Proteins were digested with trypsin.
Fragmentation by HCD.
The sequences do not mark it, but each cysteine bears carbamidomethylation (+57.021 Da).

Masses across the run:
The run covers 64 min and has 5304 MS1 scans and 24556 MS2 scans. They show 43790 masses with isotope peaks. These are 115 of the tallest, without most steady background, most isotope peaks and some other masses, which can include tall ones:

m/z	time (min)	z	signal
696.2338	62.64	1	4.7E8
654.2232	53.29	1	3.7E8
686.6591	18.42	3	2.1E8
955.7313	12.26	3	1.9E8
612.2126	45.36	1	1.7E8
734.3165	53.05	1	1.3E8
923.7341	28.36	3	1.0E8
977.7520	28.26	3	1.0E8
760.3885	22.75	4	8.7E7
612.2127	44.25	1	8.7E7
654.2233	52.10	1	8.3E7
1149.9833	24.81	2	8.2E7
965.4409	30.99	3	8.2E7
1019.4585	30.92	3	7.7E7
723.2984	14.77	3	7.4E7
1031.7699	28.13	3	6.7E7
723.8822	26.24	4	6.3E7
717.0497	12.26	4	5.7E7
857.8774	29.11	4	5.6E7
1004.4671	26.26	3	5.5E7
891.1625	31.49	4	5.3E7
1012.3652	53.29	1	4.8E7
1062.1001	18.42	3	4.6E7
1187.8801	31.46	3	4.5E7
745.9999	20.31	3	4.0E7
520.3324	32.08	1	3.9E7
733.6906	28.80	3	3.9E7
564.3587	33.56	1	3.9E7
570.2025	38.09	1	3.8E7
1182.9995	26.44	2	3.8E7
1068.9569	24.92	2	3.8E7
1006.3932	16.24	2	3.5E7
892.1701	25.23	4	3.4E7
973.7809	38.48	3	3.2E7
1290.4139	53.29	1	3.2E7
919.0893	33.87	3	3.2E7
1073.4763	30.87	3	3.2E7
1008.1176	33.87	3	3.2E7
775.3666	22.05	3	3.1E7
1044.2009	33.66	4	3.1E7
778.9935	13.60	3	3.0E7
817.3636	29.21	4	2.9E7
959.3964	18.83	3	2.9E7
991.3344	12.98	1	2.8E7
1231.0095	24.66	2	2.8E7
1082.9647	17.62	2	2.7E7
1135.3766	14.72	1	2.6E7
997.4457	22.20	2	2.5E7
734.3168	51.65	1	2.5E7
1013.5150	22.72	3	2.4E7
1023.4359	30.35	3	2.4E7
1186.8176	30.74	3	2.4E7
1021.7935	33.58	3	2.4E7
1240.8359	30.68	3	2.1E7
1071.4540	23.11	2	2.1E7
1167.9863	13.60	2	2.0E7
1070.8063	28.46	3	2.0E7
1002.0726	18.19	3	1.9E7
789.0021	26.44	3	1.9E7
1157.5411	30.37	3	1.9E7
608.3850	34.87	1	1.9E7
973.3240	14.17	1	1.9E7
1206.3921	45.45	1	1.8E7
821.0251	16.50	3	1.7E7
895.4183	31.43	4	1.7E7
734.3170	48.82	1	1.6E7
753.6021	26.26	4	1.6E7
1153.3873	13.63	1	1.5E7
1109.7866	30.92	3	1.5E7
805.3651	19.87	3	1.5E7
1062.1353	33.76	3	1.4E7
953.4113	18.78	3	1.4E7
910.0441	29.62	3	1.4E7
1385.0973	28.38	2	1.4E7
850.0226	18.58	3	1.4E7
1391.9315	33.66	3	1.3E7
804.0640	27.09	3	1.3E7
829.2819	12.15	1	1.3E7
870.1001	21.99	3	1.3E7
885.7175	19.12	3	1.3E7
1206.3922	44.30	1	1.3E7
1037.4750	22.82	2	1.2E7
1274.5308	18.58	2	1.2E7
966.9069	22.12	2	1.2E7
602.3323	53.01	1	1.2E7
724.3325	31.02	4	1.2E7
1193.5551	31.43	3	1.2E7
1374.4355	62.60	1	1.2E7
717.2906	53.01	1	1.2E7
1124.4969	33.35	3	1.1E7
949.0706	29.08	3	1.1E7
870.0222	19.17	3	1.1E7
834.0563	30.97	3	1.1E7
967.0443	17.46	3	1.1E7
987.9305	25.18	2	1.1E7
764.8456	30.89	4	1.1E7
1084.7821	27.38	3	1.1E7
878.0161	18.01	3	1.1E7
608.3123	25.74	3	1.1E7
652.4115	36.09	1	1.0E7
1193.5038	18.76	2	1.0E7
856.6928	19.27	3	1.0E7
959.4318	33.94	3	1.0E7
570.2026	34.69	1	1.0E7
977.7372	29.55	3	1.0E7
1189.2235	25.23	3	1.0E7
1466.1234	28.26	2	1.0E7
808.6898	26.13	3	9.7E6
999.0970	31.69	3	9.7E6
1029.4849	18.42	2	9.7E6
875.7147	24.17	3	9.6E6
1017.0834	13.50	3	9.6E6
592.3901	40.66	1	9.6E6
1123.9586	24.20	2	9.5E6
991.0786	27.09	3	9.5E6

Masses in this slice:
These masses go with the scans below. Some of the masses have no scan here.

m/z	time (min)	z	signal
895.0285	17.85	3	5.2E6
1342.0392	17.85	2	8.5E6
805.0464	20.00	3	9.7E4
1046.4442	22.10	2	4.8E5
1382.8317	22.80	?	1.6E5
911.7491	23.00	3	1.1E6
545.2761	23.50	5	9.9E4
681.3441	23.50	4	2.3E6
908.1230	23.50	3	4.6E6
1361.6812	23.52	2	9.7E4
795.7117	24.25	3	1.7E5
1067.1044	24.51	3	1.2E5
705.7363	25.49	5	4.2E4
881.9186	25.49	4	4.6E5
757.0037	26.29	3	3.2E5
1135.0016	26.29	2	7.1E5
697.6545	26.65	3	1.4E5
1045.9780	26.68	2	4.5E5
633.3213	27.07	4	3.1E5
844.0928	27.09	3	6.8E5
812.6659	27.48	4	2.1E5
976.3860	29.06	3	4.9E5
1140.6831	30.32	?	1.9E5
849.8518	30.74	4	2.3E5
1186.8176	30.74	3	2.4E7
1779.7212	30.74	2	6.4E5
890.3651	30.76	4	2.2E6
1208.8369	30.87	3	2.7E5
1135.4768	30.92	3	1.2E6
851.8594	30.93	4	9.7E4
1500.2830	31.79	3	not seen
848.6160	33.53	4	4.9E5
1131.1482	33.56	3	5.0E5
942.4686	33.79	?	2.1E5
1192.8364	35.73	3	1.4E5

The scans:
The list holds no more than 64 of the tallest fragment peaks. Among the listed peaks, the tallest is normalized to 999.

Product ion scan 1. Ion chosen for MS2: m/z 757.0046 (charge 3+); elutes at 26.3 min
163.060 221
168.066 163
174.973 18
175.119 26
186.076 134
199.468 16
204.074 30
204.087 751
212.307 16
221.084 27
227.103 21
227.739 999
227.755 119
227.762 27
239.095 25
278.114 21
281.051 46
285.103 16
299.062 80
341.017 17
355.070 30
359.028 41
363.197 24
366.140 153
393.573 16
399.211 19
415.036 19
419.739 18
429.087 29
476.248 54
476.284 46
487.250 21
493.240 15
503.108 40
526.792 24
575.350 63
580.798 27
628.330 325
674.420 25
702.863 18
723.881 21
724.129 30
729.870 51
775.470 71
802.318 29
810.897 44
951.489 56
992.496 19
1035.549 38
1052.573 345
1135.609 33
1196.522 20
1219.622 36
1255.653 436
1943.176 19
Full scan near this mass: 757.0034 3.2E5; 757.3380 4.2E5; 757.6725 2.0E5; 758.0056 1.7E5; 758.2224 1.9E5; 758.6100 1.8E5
Peptide call: N(HexNAc2Hex5)YTVVLSTR (prob. 90%)
Fragment annotation: 168.066 oxonium HexNAc-2H2O; 175.119 y1; 186.076 oxonium HexNAc-H2O; 204.087 oxonium HexNAc; 278.114 b2; 363.197 y3; 366.140 oxonium HexHexNAc; 476.284 y4; 526.792 Y0++; 575.350 y5; 628.330 Y1++; 674.420 y6; 729.870 Y2++; 775.470 y7; 810.897 Y3++; 1052.573 Y0; 1255.653 Y1

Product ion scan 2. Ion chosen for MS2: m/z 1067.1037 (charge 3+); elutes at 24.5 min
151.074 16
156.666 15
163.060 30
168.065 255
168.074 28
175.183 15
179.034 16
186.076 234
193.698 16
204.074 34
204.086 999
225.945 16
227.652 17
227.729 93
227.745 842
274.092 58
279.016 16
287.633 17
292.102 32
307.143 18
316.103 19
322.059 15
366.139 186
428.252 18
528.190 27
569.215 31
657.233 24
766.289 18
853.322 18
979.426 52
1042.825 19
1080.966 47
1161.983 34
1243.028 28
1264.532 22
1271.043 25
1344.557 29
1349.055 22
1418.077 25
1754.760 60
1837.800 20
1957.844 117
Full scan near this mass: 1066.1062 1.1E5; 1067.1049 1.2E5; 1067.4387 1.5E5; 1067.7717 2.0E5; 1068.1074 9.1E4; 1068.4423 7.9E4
Peptide call: GAVSILCNSSGNCQCK carrying about 1445 Da of N-glycan of unsettled composition (prob. 90%)
Fragment annotation: 168.065 oxonium HexNAc-2H2O; 186.076 oxonium HexNAc-H2O; 204.086 oxonium HexNAc; 307.143 y2; 366.139 oxonium HexHexNAc; 428.252 b5; 528.190 oxonium Hex2HexNAc; 766.289 y6; 853.322 y7; 979.426 Y1++; 1080.966 Y2++; 1161.983 Y3++; 1243.028 Y4++; 1754.760 Y0; 1957.844 Y1

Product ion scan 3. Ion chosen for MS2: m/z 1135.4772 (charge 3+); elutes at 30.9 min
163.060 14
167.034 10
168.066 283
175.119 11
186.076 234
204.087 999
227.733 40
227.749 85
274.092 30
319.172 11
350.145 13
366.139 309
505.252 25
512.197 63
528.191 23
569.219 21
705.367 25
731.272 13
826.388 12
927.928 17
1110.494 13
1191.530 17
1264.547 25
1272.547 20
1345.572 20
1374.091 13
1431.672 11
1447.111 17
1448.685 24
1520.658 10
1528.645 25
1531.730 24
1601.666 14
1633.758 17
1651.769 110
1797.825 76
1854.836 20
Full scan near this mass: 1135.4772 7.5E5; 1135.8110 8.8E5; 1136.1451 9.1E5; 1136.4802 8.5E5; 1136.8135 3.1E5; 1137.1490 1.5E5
Peptide call: ETWNNVTVWGSR, glycosylated (about 1956 Da of glycan, composition uncertain) (prob. 90%)
Fragment annotation: 168.066 oxonium HexNAc-2H2O; 175.119 y1; 186.076 oxonium HexNAc-H2O; 204.087 oxonium HexNAc; 319.172 y3; 366.139 oxonium HexHexNAc; 505.252 y4; 512.197 oxonium HexHexNAcFuc; 528.191 oxonium Hex2HexNAc; 705.367 y6; 826.388 Y1++; 927.928 Y2++; 1448.685 Y0; 1651.769 Y1; 1797.825 Y1+Fuc; 1854.836 Y2

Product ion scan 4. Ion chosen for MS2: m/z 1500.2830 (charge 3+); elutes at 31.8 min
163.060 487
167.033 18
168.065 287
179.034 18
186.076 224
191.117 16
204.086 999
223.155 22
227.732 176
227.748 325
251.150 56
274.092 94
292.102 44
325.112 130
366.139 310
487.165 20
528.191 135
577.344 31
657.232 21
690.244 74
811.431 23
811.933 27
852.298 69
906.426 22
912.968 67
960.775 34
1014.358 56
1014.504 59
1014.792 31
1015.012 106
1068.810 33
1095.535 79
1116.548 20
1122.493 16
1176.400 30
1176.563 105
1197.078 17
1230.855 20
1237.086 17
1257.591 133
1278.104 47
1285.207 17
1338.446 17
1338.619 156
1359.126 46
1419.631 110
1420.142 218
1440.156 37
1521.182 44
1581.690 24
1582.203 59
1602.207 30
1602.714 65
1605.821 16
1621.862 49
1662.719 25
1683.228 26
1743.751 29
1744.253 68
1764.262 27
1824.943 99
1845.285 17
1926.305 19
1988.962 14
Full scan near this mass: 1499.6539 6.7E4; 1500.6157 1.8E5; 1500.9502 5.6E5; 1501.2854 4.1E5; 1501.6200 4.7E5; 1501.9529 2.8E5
Peptide call: no confident match

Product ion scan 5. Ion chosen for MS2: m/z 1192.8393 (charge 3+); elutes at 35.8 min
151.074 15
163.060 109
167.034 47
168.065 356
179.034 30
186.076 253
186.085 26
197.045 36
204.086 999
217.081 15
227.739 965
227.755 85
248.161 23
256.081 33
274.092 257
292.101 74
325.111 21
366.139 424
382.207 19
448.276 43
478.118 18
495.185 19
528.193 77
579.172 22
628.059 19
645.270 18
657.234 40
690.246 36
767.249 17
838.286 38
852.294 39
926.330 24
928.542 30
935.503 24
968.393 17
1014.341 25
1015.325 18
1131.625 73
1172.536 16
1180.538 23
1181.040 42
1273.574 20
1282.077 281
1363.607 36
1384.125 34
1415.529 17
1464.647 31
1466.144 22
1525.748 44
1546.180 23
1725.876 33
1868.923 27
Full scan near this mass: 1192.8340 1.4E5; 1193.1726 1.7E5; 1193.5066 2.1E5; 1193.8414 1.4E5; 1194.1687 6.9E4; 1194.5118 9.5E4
Peptide call: TDCDSSTASLCSFPVANVSLTK carrying about 1216 Da of N-glycan of unsettled composition (prob. 90%)
Fragment annotation: 168.065 oxonium HexNAc-2H2O; 186.076 oxonium HexNAc-H2O; 186.085 internal AN; 204.086 oxonium HexNAc; 217.081 b2; 248.161 y2; 366.139 oxonium HexHexNAc; 382.207 internal PVAN; 448.276 y4; 528.193 oxonium Hex2HexNAc; 579.172 b5; 767.249 b7; 838.286 b8; 928.542 y9; 1180.538 Y0++; 1181.040 Y0++ isotope; 1282.077 Y1++; 1464.647 Y3++; 1868.923 y18

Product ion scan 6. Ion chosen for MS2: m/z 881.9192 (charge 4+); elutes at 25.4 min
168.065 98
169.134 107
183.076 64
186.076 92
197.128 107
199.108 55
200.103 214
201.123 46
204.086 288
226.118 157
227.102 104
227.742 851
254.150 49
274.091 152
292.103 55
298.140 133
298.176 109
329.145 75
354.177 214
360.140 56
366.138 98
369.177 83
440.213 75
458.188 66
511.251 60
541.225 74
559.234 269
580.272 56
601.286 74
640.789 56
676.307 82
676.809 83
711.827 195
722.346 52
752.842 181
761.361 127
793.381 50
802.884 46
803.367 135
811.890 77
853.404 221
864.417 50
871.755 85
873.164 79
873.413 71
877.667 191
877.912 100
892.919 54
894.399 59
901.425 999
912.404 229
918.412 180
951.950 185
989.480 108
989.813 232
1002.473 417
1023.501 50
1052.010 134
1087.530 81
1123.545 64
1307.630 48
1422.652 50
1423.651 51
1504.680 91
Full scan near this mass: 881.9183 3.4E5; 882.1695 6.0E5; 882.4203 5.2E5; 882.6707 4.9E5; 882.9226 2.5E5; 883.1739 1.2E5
Peptide call: AQEETPQQPEAAAAVTTPVTPAGHSHPETNSNEK (prob. 90%)
Fragment annotation: 169.134 internal PV-CO; 183.076 b2-NH3; 197.128 internal PV; 199.108 internal TP; 200.103 b2; 201.123 internal VT; 226.118 internal PQ; 227.102 internal PE; 298.140 internal PEA; 298.176 internal TPV; 329.145 b3; 354.177 internal PQQ; 360.140 internal EET; 369.177 internal PEAA; 440.213 internal PEAAA; 458.188 b4; 511.251 internal PEAAAA; 541.225 b5-H2O; 559.234 b5; 580.272 internal PQQPE; 601.286 y17+++; 752.842 y14++; 803.367 y15++; 871.755 y26+++; 877.667 precursor-NH3++++; 877.912 precursor-NH3++++ isotope; 892.919 y17-NH3++; 894.399 b8-H2O; 901.425 y17++; 912.404 b8; 918.412 y8; 951.950 y18++; 989.480 y29+++; 989.813 y29+++ isotope; 1002.473 y19++; 1052.010 y20++; 1087.530 y21++; 1422.652 b14; 1423.651 b14 isotope; 1504.680 y14

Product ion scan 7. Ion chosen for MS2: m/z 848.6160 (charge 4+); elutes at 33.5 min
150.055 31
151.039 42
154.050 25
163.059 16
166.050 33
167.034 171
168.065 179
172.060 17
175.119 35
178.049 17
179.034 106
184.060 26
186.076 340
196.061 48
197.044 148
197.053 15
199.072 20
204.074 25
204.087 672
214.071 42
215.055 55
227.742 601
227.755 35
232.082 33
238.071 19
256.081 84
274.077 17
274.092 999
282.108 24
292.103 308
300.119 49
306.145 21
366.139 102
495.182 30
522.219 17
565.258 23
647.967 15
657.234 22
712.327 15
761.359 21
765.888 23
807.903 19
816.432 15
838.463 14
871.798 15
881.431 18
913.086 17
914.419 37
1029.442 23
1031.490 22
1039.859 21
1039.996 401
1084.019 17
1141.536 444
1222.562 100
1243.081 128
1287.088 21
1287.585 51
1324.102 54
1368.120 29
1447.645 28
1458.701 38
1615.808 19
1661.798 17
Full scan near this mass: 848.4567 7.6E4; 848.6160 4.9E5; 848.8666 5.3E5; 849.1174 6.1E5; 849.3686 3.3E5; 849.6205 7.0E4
Peptide call: DTTFGVTLSKDTTFSSTDR, carrying O-linked sugar of composition HexNAc2Hex2NeuAc2 (+1312.455 Da) at an undetermined site (prob. 90%)
Fragment annotation: 168.065 oxonium HexNAc-2H2O; 175.119 y1; 186.076 oxonium HexNAc-H2O; 199.072 b2-H2O; 204.087 oxonium HexNAc; 274.092 oxonium NeuAc-H2O; 292.103 oxonium NeuAc; 300.119 b3-H2O; 306.145 internal TFG; 366.139 oxonium HexHexNAc; 522.219 b5; 565.258 y5; 657.234 oxonium HexHexNAcNeuAc; 712.327 y6; 761.359 Y1+++; 807.903 y15++; 881.431 y16++; 914.419 y8; 1029.442 y9; 1039.996 Y0++; 1141.536 Y1++; 1458.701 y13

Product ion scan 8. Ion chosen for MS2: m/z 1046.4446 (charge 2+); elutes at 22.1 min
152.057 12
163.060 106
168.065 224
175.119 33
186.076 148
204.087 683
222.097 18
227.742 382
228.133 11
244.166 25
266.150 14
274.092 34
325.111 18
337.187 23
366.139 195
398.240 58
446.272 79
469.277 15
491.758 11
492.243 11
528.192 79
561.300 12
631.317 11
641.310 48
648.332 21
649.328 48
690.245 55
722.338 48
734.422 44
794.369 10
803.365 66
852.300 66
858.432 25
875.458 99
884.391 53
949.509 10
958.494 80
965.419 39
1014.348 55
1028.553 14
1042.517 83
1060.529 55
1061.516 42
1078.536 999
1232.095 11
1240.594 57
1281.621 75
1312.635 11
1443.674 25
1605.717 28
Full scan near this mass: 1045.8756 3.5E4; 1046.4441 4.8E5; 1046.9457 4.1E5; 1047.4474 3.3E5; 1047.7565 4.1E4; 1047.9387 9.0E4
Peptide call: N(HexNAc2Hex5)LSDSLAR (prob. 90%)
Fragment annotation: 168.065 oxonium HexNAc-2H2O; 175.119 y1; 186.076 oxonium HexNAc-H2O; 204.087 oxonium HexNAc; 228.133 b2; 366.139 oxonium HexHexNAc; 446.272 y4; 528.192 oxonium Hex2HexNAc; 561.300 y5; 641.310 Y2++; 648.332 y6; 722.338 Y3++; 803.365 Y4++; 875.458 Y0; 884.391 Y5++; 1078.536 Y1; 1281.621 Y2; 1443.674 Y3; 1605.717 Y4

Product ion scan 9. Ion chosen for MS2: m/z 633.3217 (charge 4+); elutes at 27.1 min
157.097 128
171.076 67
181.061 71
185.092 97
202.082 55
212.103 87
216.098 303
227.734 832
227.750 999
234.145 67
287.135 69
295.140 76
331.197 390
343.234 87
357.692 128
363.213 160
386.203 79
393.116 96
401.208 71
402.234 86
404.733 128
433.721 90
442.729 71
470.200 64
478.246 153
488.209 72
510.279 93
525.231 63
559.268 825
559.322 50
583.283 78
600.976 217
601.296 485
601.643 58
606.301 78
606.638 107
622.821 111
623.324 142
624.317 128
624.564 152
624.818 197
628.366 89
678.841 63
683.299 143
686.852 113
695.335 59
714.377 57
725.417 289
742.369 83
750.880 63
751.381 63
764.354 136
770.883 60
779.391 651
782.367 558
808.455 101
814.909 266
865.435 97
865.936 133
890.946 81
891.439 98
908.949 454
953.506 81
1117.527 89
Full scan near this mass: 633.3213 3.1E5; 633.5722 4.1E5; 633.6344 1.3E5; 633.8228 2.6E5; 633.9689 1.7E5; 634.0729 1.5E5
Peptide call: SQASNLISTAGQQGPHPQTGPAAPSK (prob. 99%)
Fragment annotation: 157.097 y3-H2O++; 216.098 b2; 234.145 y2; 287.135 b3; 331.197 y3; 386.203 internal ASNL; 402.234 y4; 470.200 b5-H2O; 488.209 b5; 583.283 b6-H2O; 601.296 b6; 606.301 y19+++; 606.638 y19+++ isotope; 622.821 y13++; 623.324 y13++ isotope; 686.852 y14++; 714.377 b7; 742.369 y15-NH3++; 750.880 y15++; 751.381 y15++ isotope; 770.883 y16-NH3++; 779.391 y16++; 814.909 y17++; 865.435 y18++; 865.936 y18++ isotope; 908.949 y19++; 953.506 y10

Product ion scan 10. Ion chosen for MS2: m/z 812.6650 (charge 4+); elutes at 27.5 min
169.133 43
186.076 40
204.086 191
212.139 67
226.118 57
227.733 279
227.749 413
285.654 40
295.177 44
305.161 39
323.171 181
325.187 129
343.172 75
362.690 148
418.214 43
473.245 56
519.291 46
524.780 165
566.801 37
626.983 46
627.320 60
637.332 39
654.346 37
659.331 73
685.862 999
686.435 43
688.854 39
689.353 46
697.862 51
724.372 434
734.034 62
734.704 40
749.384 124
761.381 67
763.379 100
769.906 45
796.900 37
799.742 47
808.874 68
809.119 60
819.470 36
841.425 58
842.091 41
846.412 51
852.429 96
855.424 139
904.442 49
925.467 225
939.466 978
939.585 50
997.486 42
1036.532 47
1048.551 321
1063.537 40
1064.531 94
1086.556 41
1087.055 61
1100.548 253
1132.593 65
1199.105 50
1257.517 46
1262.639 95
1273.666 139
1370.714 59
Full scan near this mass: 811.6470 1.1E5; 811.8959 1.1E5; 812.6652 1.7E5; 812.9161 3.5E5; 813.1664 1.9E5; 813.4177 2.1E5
Peptide call: RAN(deam)SVQASRPAPASMPSPAPPQPVQPGPPGGSR (prob. 85%)
Fragment annotation: 226.118 internal PQ; 285.654 y6++; 305.161 y7-H2O++; 323.171 internal PPQ; 325.187 internal QPV; 343.172 b3; 362.690 y8++; 473.245 y5; 519.291 internal PPQPV; 524.780 y11++; 627.320 y7; 637.332 y13++; 654.346 b13++; 685.862 y14++; 688.854 b14-H2O++; 689.353 b14-NH3++; 697.862 b14++; 724.372 y8; 734.034 b22+++; 763.379 b15++; 769.906 y16++; 842.091 b25+++; 846.412 b17-H2O++; 852.429 y9; 855.424 b17++; 939.466 b19++; 1048.551 y11; 1100.548 b22++; 1262.639 b25++; 1273.666 y13; 1370.714 y14

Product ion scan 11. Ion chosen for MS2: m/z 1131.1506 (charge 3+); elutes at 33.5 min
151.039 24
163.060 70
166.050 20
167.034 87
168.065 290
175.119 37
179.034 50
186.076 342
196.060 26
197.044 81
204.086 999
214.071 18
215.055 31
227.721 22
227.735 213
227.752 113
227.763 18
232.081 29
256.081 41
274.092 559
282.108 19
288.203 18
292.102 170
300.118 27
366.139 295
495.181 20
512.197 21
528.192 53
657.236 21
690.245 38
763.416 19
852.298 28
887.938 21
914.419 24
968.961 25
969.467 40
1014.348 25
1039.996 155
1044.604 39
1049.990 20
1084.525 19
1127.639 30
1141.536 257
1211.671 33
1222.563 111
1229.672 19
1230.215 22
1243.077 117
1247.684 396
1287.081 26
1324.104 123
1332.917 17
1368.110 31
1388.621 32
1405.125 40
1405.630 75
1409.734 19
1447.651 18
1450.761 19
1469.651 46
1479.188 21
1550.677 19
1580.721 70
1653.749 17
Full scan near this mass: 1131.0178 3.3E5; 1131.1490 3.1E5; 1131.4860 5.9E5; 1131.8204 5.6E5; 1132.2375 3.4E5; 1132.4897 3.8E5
Peptide call: unassigned

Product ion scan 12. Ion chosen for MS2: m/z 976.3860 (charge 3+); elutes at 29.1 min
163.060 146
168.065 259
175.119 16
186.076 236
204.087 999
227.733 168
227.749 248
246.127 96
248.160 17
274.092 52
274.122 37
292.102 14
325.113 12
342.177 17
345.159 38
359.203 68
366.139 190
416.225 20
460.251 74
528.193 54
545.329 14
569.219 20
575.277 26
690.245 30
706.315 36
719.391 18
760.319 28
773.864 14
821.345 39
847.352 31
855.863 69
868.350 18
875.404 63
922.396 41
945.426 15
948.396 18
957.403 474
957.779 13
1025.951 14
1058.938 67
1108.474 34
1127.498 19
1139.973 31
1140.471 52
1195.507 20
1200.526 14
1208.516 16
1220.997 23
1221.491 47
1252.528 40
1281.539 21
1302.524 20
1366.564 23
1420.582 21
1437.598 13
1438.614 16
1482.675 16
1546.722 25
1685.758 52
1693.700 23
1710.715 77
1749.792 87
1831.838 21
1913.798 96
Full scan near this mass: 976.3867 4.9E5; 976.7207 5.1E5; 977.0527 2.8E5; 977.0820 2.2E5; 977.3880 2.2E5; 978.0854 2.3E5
Peptide call: CLANGSWTDMDTPSR plus an N-glycan near 1216 Da; its composition is open (prob. 90%)
Fragment annotation: 168.065 oxonium HexNAc-2H2O; 175.119 y1; 186.076 oxonium HexNAc-H2O; 204.087 oxonium HexNAc; 246.127 a2; 274.122 b2; 342.177 y3-NH3; 345.159 b3; 359.203 y3; 366.139 oxonium HexHexNAc; 460.251 y4; 528.193 oxonium Hex2HexNAc; 575.277 y5; 706.315 y6; 760.319 Y3+++; 821.345 y7; 855.863 Y0++; 868.350 Y5+++; 922.396 y8; 957.403 Y1++; 1058.938 Y2++; 1108.474 y9; 1139.973 Y3++; 1140.471 Y3++ isotope; 1195.507 y10; 1220.997 Y4++; 1221.491 Y4++ isotope; 1252.528 y11; 1366.564 y12; 1420.582 y13-NH3; 1437.598 y13; 1710.715 Y0; 1913.798 Y1

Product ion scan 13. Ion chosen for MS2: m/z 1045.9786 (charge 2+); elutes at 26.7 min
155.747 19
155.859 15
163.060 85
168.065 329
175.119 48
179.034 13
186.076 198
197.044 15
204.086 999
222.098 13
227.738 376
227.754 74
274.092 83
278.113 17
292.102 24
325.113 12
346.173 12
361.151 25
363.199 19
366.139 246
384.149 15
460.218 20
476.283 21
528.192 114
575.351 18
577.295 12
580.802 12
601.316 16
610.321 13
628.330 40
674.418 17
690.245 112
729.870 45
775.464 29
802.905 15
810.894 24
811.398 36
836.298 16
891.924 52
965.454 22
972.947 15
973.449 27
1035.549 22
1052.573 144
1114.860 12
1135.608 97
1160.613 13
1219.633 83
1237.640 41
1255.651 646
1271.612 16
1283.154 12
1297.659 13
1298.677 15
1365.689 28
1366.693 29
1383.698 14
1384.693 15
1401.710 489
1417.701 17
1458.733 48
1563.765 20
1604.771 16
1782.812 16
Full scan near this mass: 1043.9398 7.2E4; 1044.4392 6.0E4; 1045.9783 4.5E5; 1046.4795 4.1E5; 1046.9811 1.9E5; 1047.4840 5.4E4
Peptide call: NYTVVLSTR with an N-glycan of about 1038 Da, composition not settled (prob. 90%)
Fragment annotation: 168.065 oxonium HexNAc-2H2O; 175.119 y1; 186.076 oxonium HexNAc-H2O; 204.086 oxonium HexNAc; 278.113 b2; 346.173 y3-NH3; 361.151 b3-H2O; 363.199 y3; 366.139 oxonium HexHexNAc; 460.218 b4-H2O; 476.283 y4; 528.192 oxonium Hex2HexNAc; 575.351 y5; 577.295 b5; 628.330 Y1++; 674.418 y6; 729.870 Y2++; 775.464 y7; 802.905 Y2+Fuc++; 810.894 Y3++; 811.398 Y3++ isotope; 891.924 Y4++; 972.947 Y5++; 973.449 Y5++ isotope; 1052.573 Y0; 1255.651 Y1; 1401.710 Y1+Fuc; 1458.733 Y2

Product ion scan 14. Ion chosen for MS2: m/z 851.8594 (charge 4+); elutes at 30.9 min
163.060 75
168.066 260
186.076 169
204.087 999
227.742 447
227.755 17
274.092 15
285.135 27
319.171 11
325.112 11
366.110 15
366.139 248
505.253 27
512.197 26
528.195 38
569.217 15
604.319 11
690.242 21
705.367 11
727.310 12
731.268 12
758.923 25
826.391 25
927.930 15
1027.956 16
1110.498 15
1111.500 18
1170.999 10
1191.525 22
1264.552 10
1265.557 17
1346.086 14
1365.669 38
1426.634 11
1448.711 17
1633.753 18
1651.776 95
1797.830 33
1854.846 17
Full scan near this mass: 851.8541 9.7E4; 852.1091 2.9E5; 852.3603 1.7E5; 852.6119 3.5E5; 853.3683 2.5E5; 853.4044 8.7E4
Peptide call: ETWNNVTVWGSR, glycosylated (about 1956 Da of glycan, composition uncertain) (prob. 90%)
Fragment annotation: 168.066 oxonium HexNAc-2H2O; 186.076 oxonium HexNAc-H2O; 204.087 oxonium HexNAc; 319.171 y3; 366.139 oxonium HexHexNAc; 505.253 y4; 512.197 oxonium HexHexNAcFuc; 528.195 oxonium Hex2HexNAc; 604.319 y5; 705.367 y6; 727.310 b6-NH3; 826.391 Y1++; 927.930 Y2++; 1170.999 Y5++; 1448.711 Y0; 1651.776 Y1; 1797.830 Y1+Fuc; 1854.846 Y2

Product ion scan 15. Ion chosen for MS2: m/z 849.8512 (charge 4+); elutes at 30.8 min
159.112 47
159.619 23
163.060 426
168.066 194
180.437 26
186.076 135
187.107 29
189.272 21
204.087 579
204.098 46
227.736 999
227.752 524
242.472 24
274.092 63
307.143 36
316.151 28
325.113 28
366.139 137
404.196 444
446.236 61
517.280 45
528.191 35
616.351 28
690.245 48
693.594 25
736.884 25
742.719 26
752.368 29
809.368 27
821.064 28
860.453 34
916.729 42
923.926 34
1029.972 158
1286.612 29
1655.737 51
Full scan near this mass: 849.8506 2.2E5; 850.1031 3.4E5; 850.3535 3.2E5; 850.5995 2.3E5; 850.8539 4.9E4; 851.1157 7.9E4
Peptide call: SVEFTSCN(HexNAc2Hex7)DTVVIPCK (prob. 90%)
Fragment annotation: 159.112 a2; 168.066 oxonium HexNAc-2H2O; 186.076 oxonium HexNAc-H2O; 187.107 b2; 204.087 oxonium HexNAc; 307.143 y2; 316.151 b3; 366.139 oxonium HexHexNAc; 404.196 y3; 517.280 y4; 528.191 oxonium Hex2HexNAc; 616.351 y5; 916.729 Y5+++; 1029.972 Y1++

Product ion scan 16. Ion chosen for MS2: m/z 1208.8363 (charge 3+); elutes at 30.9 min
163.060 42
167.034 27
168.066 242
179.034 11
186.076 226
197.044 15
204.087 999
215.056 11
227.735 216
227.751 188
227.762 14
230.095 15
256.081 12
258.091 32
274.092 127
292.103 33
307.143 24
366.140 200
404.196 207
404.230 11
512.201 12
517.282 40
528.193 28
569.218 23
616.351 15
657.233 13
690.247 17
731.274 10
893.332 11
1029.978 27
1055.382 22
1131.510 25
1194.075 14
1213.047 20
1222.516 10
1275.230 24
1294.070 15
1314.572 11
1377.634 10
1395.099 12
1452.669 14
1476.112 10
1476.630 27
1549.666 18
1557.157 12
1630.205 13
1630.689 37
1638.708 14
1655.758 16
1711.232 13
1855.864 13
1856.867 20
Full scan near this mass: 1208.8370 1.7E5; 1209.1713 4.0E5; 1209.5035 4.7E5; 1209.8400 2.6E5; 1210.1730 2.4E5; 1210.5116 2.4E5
Peptide call: SVEFTSCNDTVVIPCK plus an N-glycan near 1769 Da; its composition is open (prob. 90%)
Fragment annotation: 168.066 oxonium HexNAc-2H2O; 186.076 oxonium HexNAc-H2O; 204.087 oxonium HexNAc; 230.095 internal PC-CO; 258.091 internal PC; 307.143 y2; 366.140 oxonium HexHexNAc; 404.196 y3; 512.201 oxonium HexHexNAcFuc; 517.282 y4; 528.193 oxonium Hex2HexNAc; 616.351 y5; 1029.978 Y1++; 1131.510 Y2++; 1222.516 b11-H2O; 1452.669 b13; 1855.864 Y0; 1856.867 Y0 isotope

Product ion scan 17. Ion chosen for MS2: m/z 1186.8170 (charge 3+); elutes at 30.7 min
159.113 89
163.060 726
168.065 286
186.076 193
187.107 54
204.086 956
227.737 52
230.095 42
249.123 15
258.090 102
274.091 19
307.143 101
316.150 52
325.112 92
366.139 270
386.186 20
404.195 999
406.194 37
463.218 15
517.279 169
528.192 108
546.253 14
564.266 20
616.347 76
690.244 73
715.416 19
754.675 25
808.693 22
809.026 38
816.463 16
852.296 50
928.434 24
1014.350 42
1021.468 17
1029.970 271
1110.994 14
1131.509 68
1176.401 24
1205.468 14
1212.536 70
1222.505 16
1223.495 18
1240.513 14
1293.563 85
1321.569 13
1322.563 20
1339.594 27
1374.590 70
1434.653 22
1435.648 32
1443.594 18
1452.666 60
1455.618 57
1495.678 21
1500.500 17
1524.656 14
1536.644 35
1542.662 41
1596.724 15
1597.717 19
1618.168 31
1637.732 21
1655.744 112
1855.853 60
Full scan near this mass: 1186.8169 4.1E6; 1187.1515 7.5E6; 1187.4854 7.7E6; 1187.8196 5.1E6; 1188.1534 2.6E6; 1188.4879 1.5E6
Peptide call: SVEFTSCN(HexNAc2Hex8)DTVVIPCK (prob. 90%)
Fragment annotation: 159.113 a2; 168.065 oxonium HexNAc-2H2O; 186.076 oxonium HexNAc-H2O; 187.107 b2; 204.086 oxonium HexNAc; 230.095 internal PC-CO; 249.123 internal FT; 258.090 internal PC; 307.143 y2; 316.150 b3; 366.139 oxonium HexHexNAc; 386.186 y3-H2O; 404.195 y3; 463.218 b4; 517.279 y4; 528.192 oxonium Hex2HexNAc; 546.253 b5-H2O; 564.266 b5; 616.347 y5; 715.416 y6; 754.675 Y2+++; 808.693 Y3+++; 809.026 Y3+++ isotope; 816.463 y7; 928.434 Y0++; 1029.970 Y1++; 1131.509 Y2++; 1212.536 Y3++; 1222.505 b11-H2O; 1223.495 b11-NH3; 1240.513 b11; 1293.563 Y4++; 1321.569 b12-H2O; 1322.563 b12-NH3; 1374.590 Y5++; 1434.653 b13-H2O; 1435.648 b13-NH3; 1452.666 b13; 1855.853 Y0

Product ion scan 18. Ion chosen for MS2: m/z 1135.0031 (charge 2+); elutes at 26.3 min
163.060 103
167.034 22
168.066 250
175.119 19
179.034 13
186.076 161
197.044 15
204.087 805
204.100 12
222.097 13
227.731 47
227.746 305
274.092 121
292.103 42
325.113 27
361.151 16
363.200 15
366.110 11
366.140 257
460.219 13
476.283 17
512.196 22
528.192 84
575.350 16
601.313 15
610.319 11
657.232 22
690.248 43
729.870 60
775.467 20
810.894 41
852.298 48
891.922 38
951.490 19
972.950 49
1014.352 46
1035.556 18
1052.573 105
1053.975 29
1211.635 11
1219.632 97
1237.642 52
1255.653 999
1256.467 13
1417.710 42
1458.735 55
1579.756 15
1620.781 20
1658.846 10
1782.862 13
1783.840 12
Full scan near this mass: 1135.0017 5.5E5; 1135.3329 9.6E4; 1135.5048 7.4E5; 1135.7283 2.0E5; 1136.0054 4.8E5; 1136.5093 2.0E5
Peptide call: NYTVVLSTR carrying about 1216 Da of N-glycan of unsettled composition (prob. 90%)
Fragment annotation: 168.066 oxonium HexNAc-2H2O; 175.119 y1; 186.076 oxonium HexNAc-H2O; 204.087 oxonium HexNAc; 361.151 b3-H2O; 363.200 y3; 366.140 oxonium HexHexNAc; 460.219 b4-H2O; 476.283 y4; 528.192 oxonium Hex2HexNAc; 575.350 y5; 729.870 Y2++; 775.467 y7; 810.894 Y3++; 891.922 Y4++; 972.950 Y5++; 1052.573 Y0; 1255.653 Y1; 1458.735 Y2; 1620.781 Y3

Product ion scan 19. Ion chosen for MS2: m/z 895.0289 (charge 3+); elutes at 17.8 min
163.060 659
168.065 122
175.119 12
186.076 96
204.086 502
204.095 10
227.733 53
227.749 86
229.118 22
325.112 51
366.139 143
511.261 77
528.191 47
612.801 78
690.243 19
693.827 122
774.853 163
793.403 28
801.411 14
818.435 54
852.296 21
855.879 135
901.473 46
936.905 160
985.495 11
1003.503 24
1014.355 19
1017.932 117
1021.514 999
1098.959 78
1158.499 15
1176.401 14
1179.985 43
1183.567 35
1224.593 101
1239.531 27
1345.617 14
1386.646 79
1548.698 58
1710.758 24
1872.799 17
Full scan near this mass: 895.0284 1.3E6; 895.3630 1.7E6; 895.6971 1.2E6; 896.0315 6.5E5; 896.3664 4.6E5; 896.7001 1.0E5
Peptide call: VELN(HexNAc2Hex9)TSR (prob. 90%)
Fragment annotation: 168.065 oxonium HexNAc-2H2O; 175.119 y1; 186.076 oxonium HexNAc-H2O; 204.086 oxonium HexNAc; 229.118 b2; 366.139 oxonium HexHexNAc; 511.261 Y1++; 528.191 oxonium Hex2HexNAc; 612.801 Y2++; 693.827 Y3++; 774.853 Y4++; 818.435 Y0; 855.879 Y5++; 1021.514 Y1; 1224.593 Y2; 1386.646 Y3; 1548.698 Y4; 1710.758 Y5

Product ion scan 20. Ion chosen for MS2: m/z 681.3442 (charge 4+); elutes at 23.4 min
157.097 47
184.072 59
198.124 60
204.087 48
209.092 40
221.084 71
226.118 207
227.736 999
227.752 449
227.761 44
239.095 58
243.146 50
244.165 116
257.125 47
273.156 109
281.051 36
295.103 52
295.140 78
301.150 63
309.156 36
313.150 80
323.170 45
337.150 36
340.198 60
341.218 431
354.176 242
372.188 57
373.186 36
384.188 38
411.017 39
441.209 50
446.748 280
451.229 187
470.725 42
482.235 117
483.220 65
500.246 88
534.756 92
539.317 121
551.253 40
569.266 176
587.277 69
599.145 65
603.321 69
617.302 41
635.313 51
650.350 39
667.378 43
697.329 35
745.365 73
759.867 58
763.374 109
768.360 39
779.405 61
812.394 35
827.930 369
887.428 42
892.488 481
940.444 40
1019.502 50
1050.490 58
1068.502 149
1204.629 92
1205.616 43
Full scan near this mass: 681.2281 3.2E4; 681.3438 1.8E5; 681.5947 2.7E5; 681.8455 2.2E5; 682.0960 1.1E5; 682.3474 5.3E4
Peptide call: GSGVAQSPQQQPPQQPSQPQQPTPPK (prob. 99%)
Fragment annotation: 157.097 internal GV; 184.072 b3-H2O; 198.124 internal PQ-CO; 226.118 internal PQ; 244.165 y2; 257.125 internal QQ; 273.156 a4; 295.140 internal QSP-H2O; 301.150 b4; 313.150 internal QSP; 323.170 internal QPP; 341.218 y3; 354.176 b5-H2O; 372.188 b5; 384.188 internal AQSP; 441.209 internal QSPQ; 446.748 y8++; 451.229 internal QQPP; 482.235 b6-H2O; 483.220 b6-NH3; 500.246 b6; 539.317 y5; 569.266 b7-H2O; 587.277 b7; 635.313 internal PPQQPS; 650.350 y6-NH3; 667.378 y6; 779.405 y14++; 812.394 b9; 827.930 y15++; 892.488 y8; 940.444 b10; 1050.490 b11-H2O; 1068.502 b11; 1204.629 y11

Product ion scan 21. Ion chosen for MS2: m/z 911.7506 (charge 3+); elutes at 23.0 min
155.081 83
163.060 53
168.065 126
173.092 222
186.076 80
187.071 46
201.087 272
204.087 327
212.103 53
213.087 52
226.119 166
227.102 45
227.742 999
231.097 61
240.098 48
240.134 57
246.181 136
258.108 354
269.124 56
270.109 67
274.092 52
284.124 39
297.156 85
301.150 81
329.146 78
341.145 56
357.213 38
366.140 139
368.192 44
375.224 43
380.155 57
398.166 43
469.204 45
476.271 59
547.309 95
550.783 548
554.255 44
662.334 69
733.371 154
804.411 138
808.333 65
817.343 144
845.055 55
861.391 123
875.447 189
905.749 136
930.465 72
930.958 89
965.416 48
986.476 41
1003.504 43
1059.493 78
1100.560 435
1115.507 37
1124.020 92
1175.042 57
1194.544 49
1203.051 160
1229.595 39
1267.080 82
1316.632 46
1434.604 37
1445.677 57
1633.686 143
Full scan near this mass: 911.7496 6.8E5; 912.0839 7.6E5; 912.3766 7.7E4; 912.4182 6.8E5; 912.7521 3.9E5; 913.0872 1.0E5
Peptide call: AEGAGTEEEGTQKESEPQAAADATEVK (prob. 99%)
Fragment annotation: 173.092 a2; 187.071 internal EG; 201.087 b2; 213.087 internal TE-H2O; 226.119 internal PQ; 227.102 internal EP; 231.097 internal TE; 240.098 b3-H2O; 246.181 y2; 258.108 b3; 297.156 internal PQA; 301.150 a4; 329.146 b4; 357.213 y3-H2O; 368.192 internal PQAA; 375.224 y3; 469.204 b6-H2O; 476.271 y4; 547.309 y5; 550.783 y11++; 554.255 internal PQAAAD; 662.334 y6; 733.371 y7; 804.411 y8; 808.333 b16-H2O++; 817.343 b16++; 845.055 y25+++; 875.447 y9; 905.749 precursor-H2O+++; 965.416 b19++; 986.476 y10-NH3; 1003.504 y10; 1059.493 y20++; 1100.560 y11; 1115.507 y21-NH3++; 1124.020 y21++; 1194.544 y23-NH3++; 1203.051 y23++; 1229.595 y12; 1267.080 y25++; 1316.632 y13; 1445.677 y14; 1633.686 b16

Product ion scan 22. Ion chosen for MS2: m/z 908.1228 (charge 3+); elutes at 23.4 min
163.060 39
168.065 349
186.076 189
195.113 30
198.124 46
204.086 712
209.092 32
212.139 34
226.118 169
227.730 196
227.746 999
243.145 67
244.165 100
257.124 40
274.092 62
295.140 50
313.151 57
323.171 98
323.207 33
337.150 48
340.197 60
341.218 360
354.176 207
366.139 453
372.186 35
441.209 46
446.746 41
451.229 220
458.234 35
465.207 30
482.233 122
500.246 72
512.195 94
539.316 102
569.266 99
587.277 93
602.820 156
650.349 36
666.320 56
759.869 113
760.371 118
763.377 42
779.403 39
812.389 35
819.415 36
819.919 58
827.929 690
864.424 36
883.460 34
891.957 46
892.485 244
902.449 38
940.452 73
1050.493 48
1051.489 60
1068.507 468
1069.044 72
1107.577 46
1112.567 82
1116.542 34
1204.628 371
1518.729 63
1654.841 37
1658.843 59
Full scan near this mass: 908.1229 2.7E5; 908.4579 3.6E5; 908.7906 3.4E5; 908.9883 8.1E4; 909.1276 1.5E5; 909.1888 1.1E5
Same neutral mass as scan 20, at another charge and at about the same time. The peaks in common include scan 20's y2, y3, y5, y8, y8++, y11, y14++ and y15++.
Peptide call: GSGVAQSPQQQPPQQPSQPQQPTPPK (prob. 98%)
Fragment annotation: 195.113 internal PP; 198.124 internal PQ-CO; 226.118 internal PQ; 244.165 y2; 257.124 internal QQ; 295.140 internal QSP-H2O; 313.151 internal QSP; 323.171 internal QPP; 323.207 y3-H2O; 341.218 y3; 354.176 b5-H2O; 372.186 b5; 441.209 internal QSPQ; 446.746 y8++; 451.229 internal QQPP; 482.233 b6-H2O; 500.246 b6; 539.316 y5; 569.266 b7-H2O; 587.277 b7; 602.820 y11++; 650.349 y6-NH3; 666.320 b8-H2O; 779.403 y14++; 812.389 b9; 819.415 y15-NH3++; 819.919 y15-NH3++ isotope; 827.929 y15++; 891.957 y16++; 892.485 y8; 902.449 precursor-NH3+++; 940.452 b10; 1050.493 b11-H2O; 1051.489 b11-NH3; 1068.507 b11; 1107.577 y10; 1204.628 y11; 1518.729 b15; 1654.841 y15

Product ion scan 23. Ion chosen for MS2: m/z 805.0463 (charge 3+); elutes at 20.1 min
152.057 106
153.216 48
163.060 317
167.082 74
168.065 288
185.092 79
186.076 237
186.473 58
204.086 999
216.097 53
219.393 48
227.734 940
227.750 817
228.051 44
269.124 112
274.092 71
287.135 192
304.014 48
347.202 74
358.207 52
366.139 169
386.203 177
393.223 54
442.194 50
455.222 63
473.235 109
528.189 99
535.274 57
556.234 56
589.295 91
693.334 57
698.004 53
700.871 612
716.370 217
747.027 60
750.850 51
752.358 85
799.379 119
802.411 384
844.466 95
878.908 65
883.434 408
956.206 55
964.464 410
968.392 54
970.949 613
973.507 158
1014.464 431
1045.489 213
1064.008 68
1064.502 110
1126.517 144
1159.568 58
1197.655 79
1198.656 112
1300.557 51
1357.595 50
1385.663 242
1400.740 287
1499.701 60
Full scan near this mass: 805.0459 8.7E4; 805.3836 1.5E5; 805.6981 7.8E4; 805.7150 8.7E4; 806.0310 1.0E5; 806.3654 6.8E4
Peptide call: ASQVSPSEQNPEADEKPSGQATR (prob. 99%)
Fragment annotation: 269.124 b3-H2O; 287.135 b3; 347.202 y3; 358.207 a4; 386.203 b4; 442.194 internal PSEQ; 455.222 b5-H2O; 473.235 b5; 556.234 internal PSEQN; 693.334 y13++; 716.370 y7; 752.358 y21+++; 799.379 precursor-NH3+++; 844.466 y8; 878.908 y16++; 970.949 y18++; 973.507 y9; 1014.464 y19++; 1064.008 y20++; 1064.502 y20++ isotope; 1159.568 y11; 1385.663 y13; 1499.701 y14

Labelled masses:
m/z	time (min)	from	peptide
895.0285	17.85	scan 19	VELN(HexNAc2Hex9)TSR
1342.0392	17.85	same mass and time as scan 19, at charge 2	VELN(HexNAc2Hex9)TSR
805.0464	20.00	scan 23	ASQVSPSEQNPEADEKPSGQATR
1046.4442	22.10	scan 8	N(HexNAc2Hex5)LSDSLAR
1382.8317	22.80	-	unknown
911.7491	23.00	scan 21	AEGAGTEEEGTQKESEPQAAADATEVK
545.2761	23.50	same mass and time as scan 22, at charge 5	GSGVAQSPQQQPPQQPSQPQQPTPPK
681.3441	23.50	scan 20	GSGVAQSPQQQPPQQPSQPQQPTPPK
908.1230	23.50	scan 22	GSGVAQSPQQQPPQQPSQPQQPTPPK
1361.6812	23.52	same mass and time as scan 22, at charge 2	GSGVAQSPQQQPPQQPSQPQQPTPPK
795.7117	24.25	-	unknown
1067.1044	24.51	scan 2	GAVSILCNSSGNCQCK plus an N-glycan near 1445 Da; its composition is open
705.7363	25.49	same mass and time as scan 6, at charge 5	AQEETPQQPEAAAAVTTPVTPAGHSHPETNSNEK
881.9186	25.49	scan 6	AQEETPQQPEAAAAVTTPVTPAGHSHPETNSNEK
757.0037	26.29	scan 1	N(HexNAc2Hex5)YTVVLSTR
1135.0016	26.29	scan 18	NYTVVLSTR carrying about 1216 Da of N-glycan of unsettled composition
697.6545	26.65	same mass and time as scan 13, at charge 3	NYTVVLSTR, glycosylated (about 1038 Da of glycan, composition uncertain)
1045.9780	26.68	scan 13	NYTVVLSTR with an N-glycan of about 1038 Da, composition not settled
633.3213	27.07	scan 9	SQASNLISTAGQQGPHPQTGPAAPSK
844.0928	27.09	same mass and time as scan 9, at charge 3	SQASNLISTAGQQGPHPQTGPAAPSK
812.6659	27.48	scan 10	RAN(deam)SVQASRPAPASMPSPAPPQPVQPGPPGGSR
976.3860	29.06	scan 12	CLANGSWTDMDTPSR plus an N-glycan near 1216 Da; its composition is open
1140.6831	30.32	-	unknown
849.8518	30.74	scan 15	SVEFTSCN(HexNAc2Hex7)DTVVIPCK
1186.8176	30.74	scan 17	SVEFTSCN(HexNAc2Hex8)DTVVIPCK
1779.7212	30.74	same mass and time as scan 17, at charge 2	SVEFTSCN(HexNAc2Hex8)DTVVIPCK
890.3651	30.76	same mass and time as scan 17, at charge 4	SVEFTSCN(HexNAc2Hex8)DTVVIPCK
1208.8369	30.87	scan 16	SVEFTSCNDTVVIPCK carrying about 1769 Da of N-glycan of unsettled composition
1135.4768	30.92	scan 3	ETWNNVTVWGSR plus an N-glycan near 1956 Da; its composition is open
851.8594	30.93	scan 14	ETWNNVTVWGSR plus an N-glycan near 1956 Da; its composition is open
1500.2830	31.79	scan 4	unknown
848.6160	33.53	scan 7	DTTFGVTLSKDTTFSSTDR + O-linked sugar of composition HexNAc2Hex2NeuAc2 (+1312.455 Da) (site open)
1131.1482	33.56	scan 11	unknown
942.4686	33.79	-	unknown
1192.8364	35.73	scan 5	TDCDSSTASLCSFPVANVSLTK, glycosylated (about 1216 Da of glycan, composition uncertain)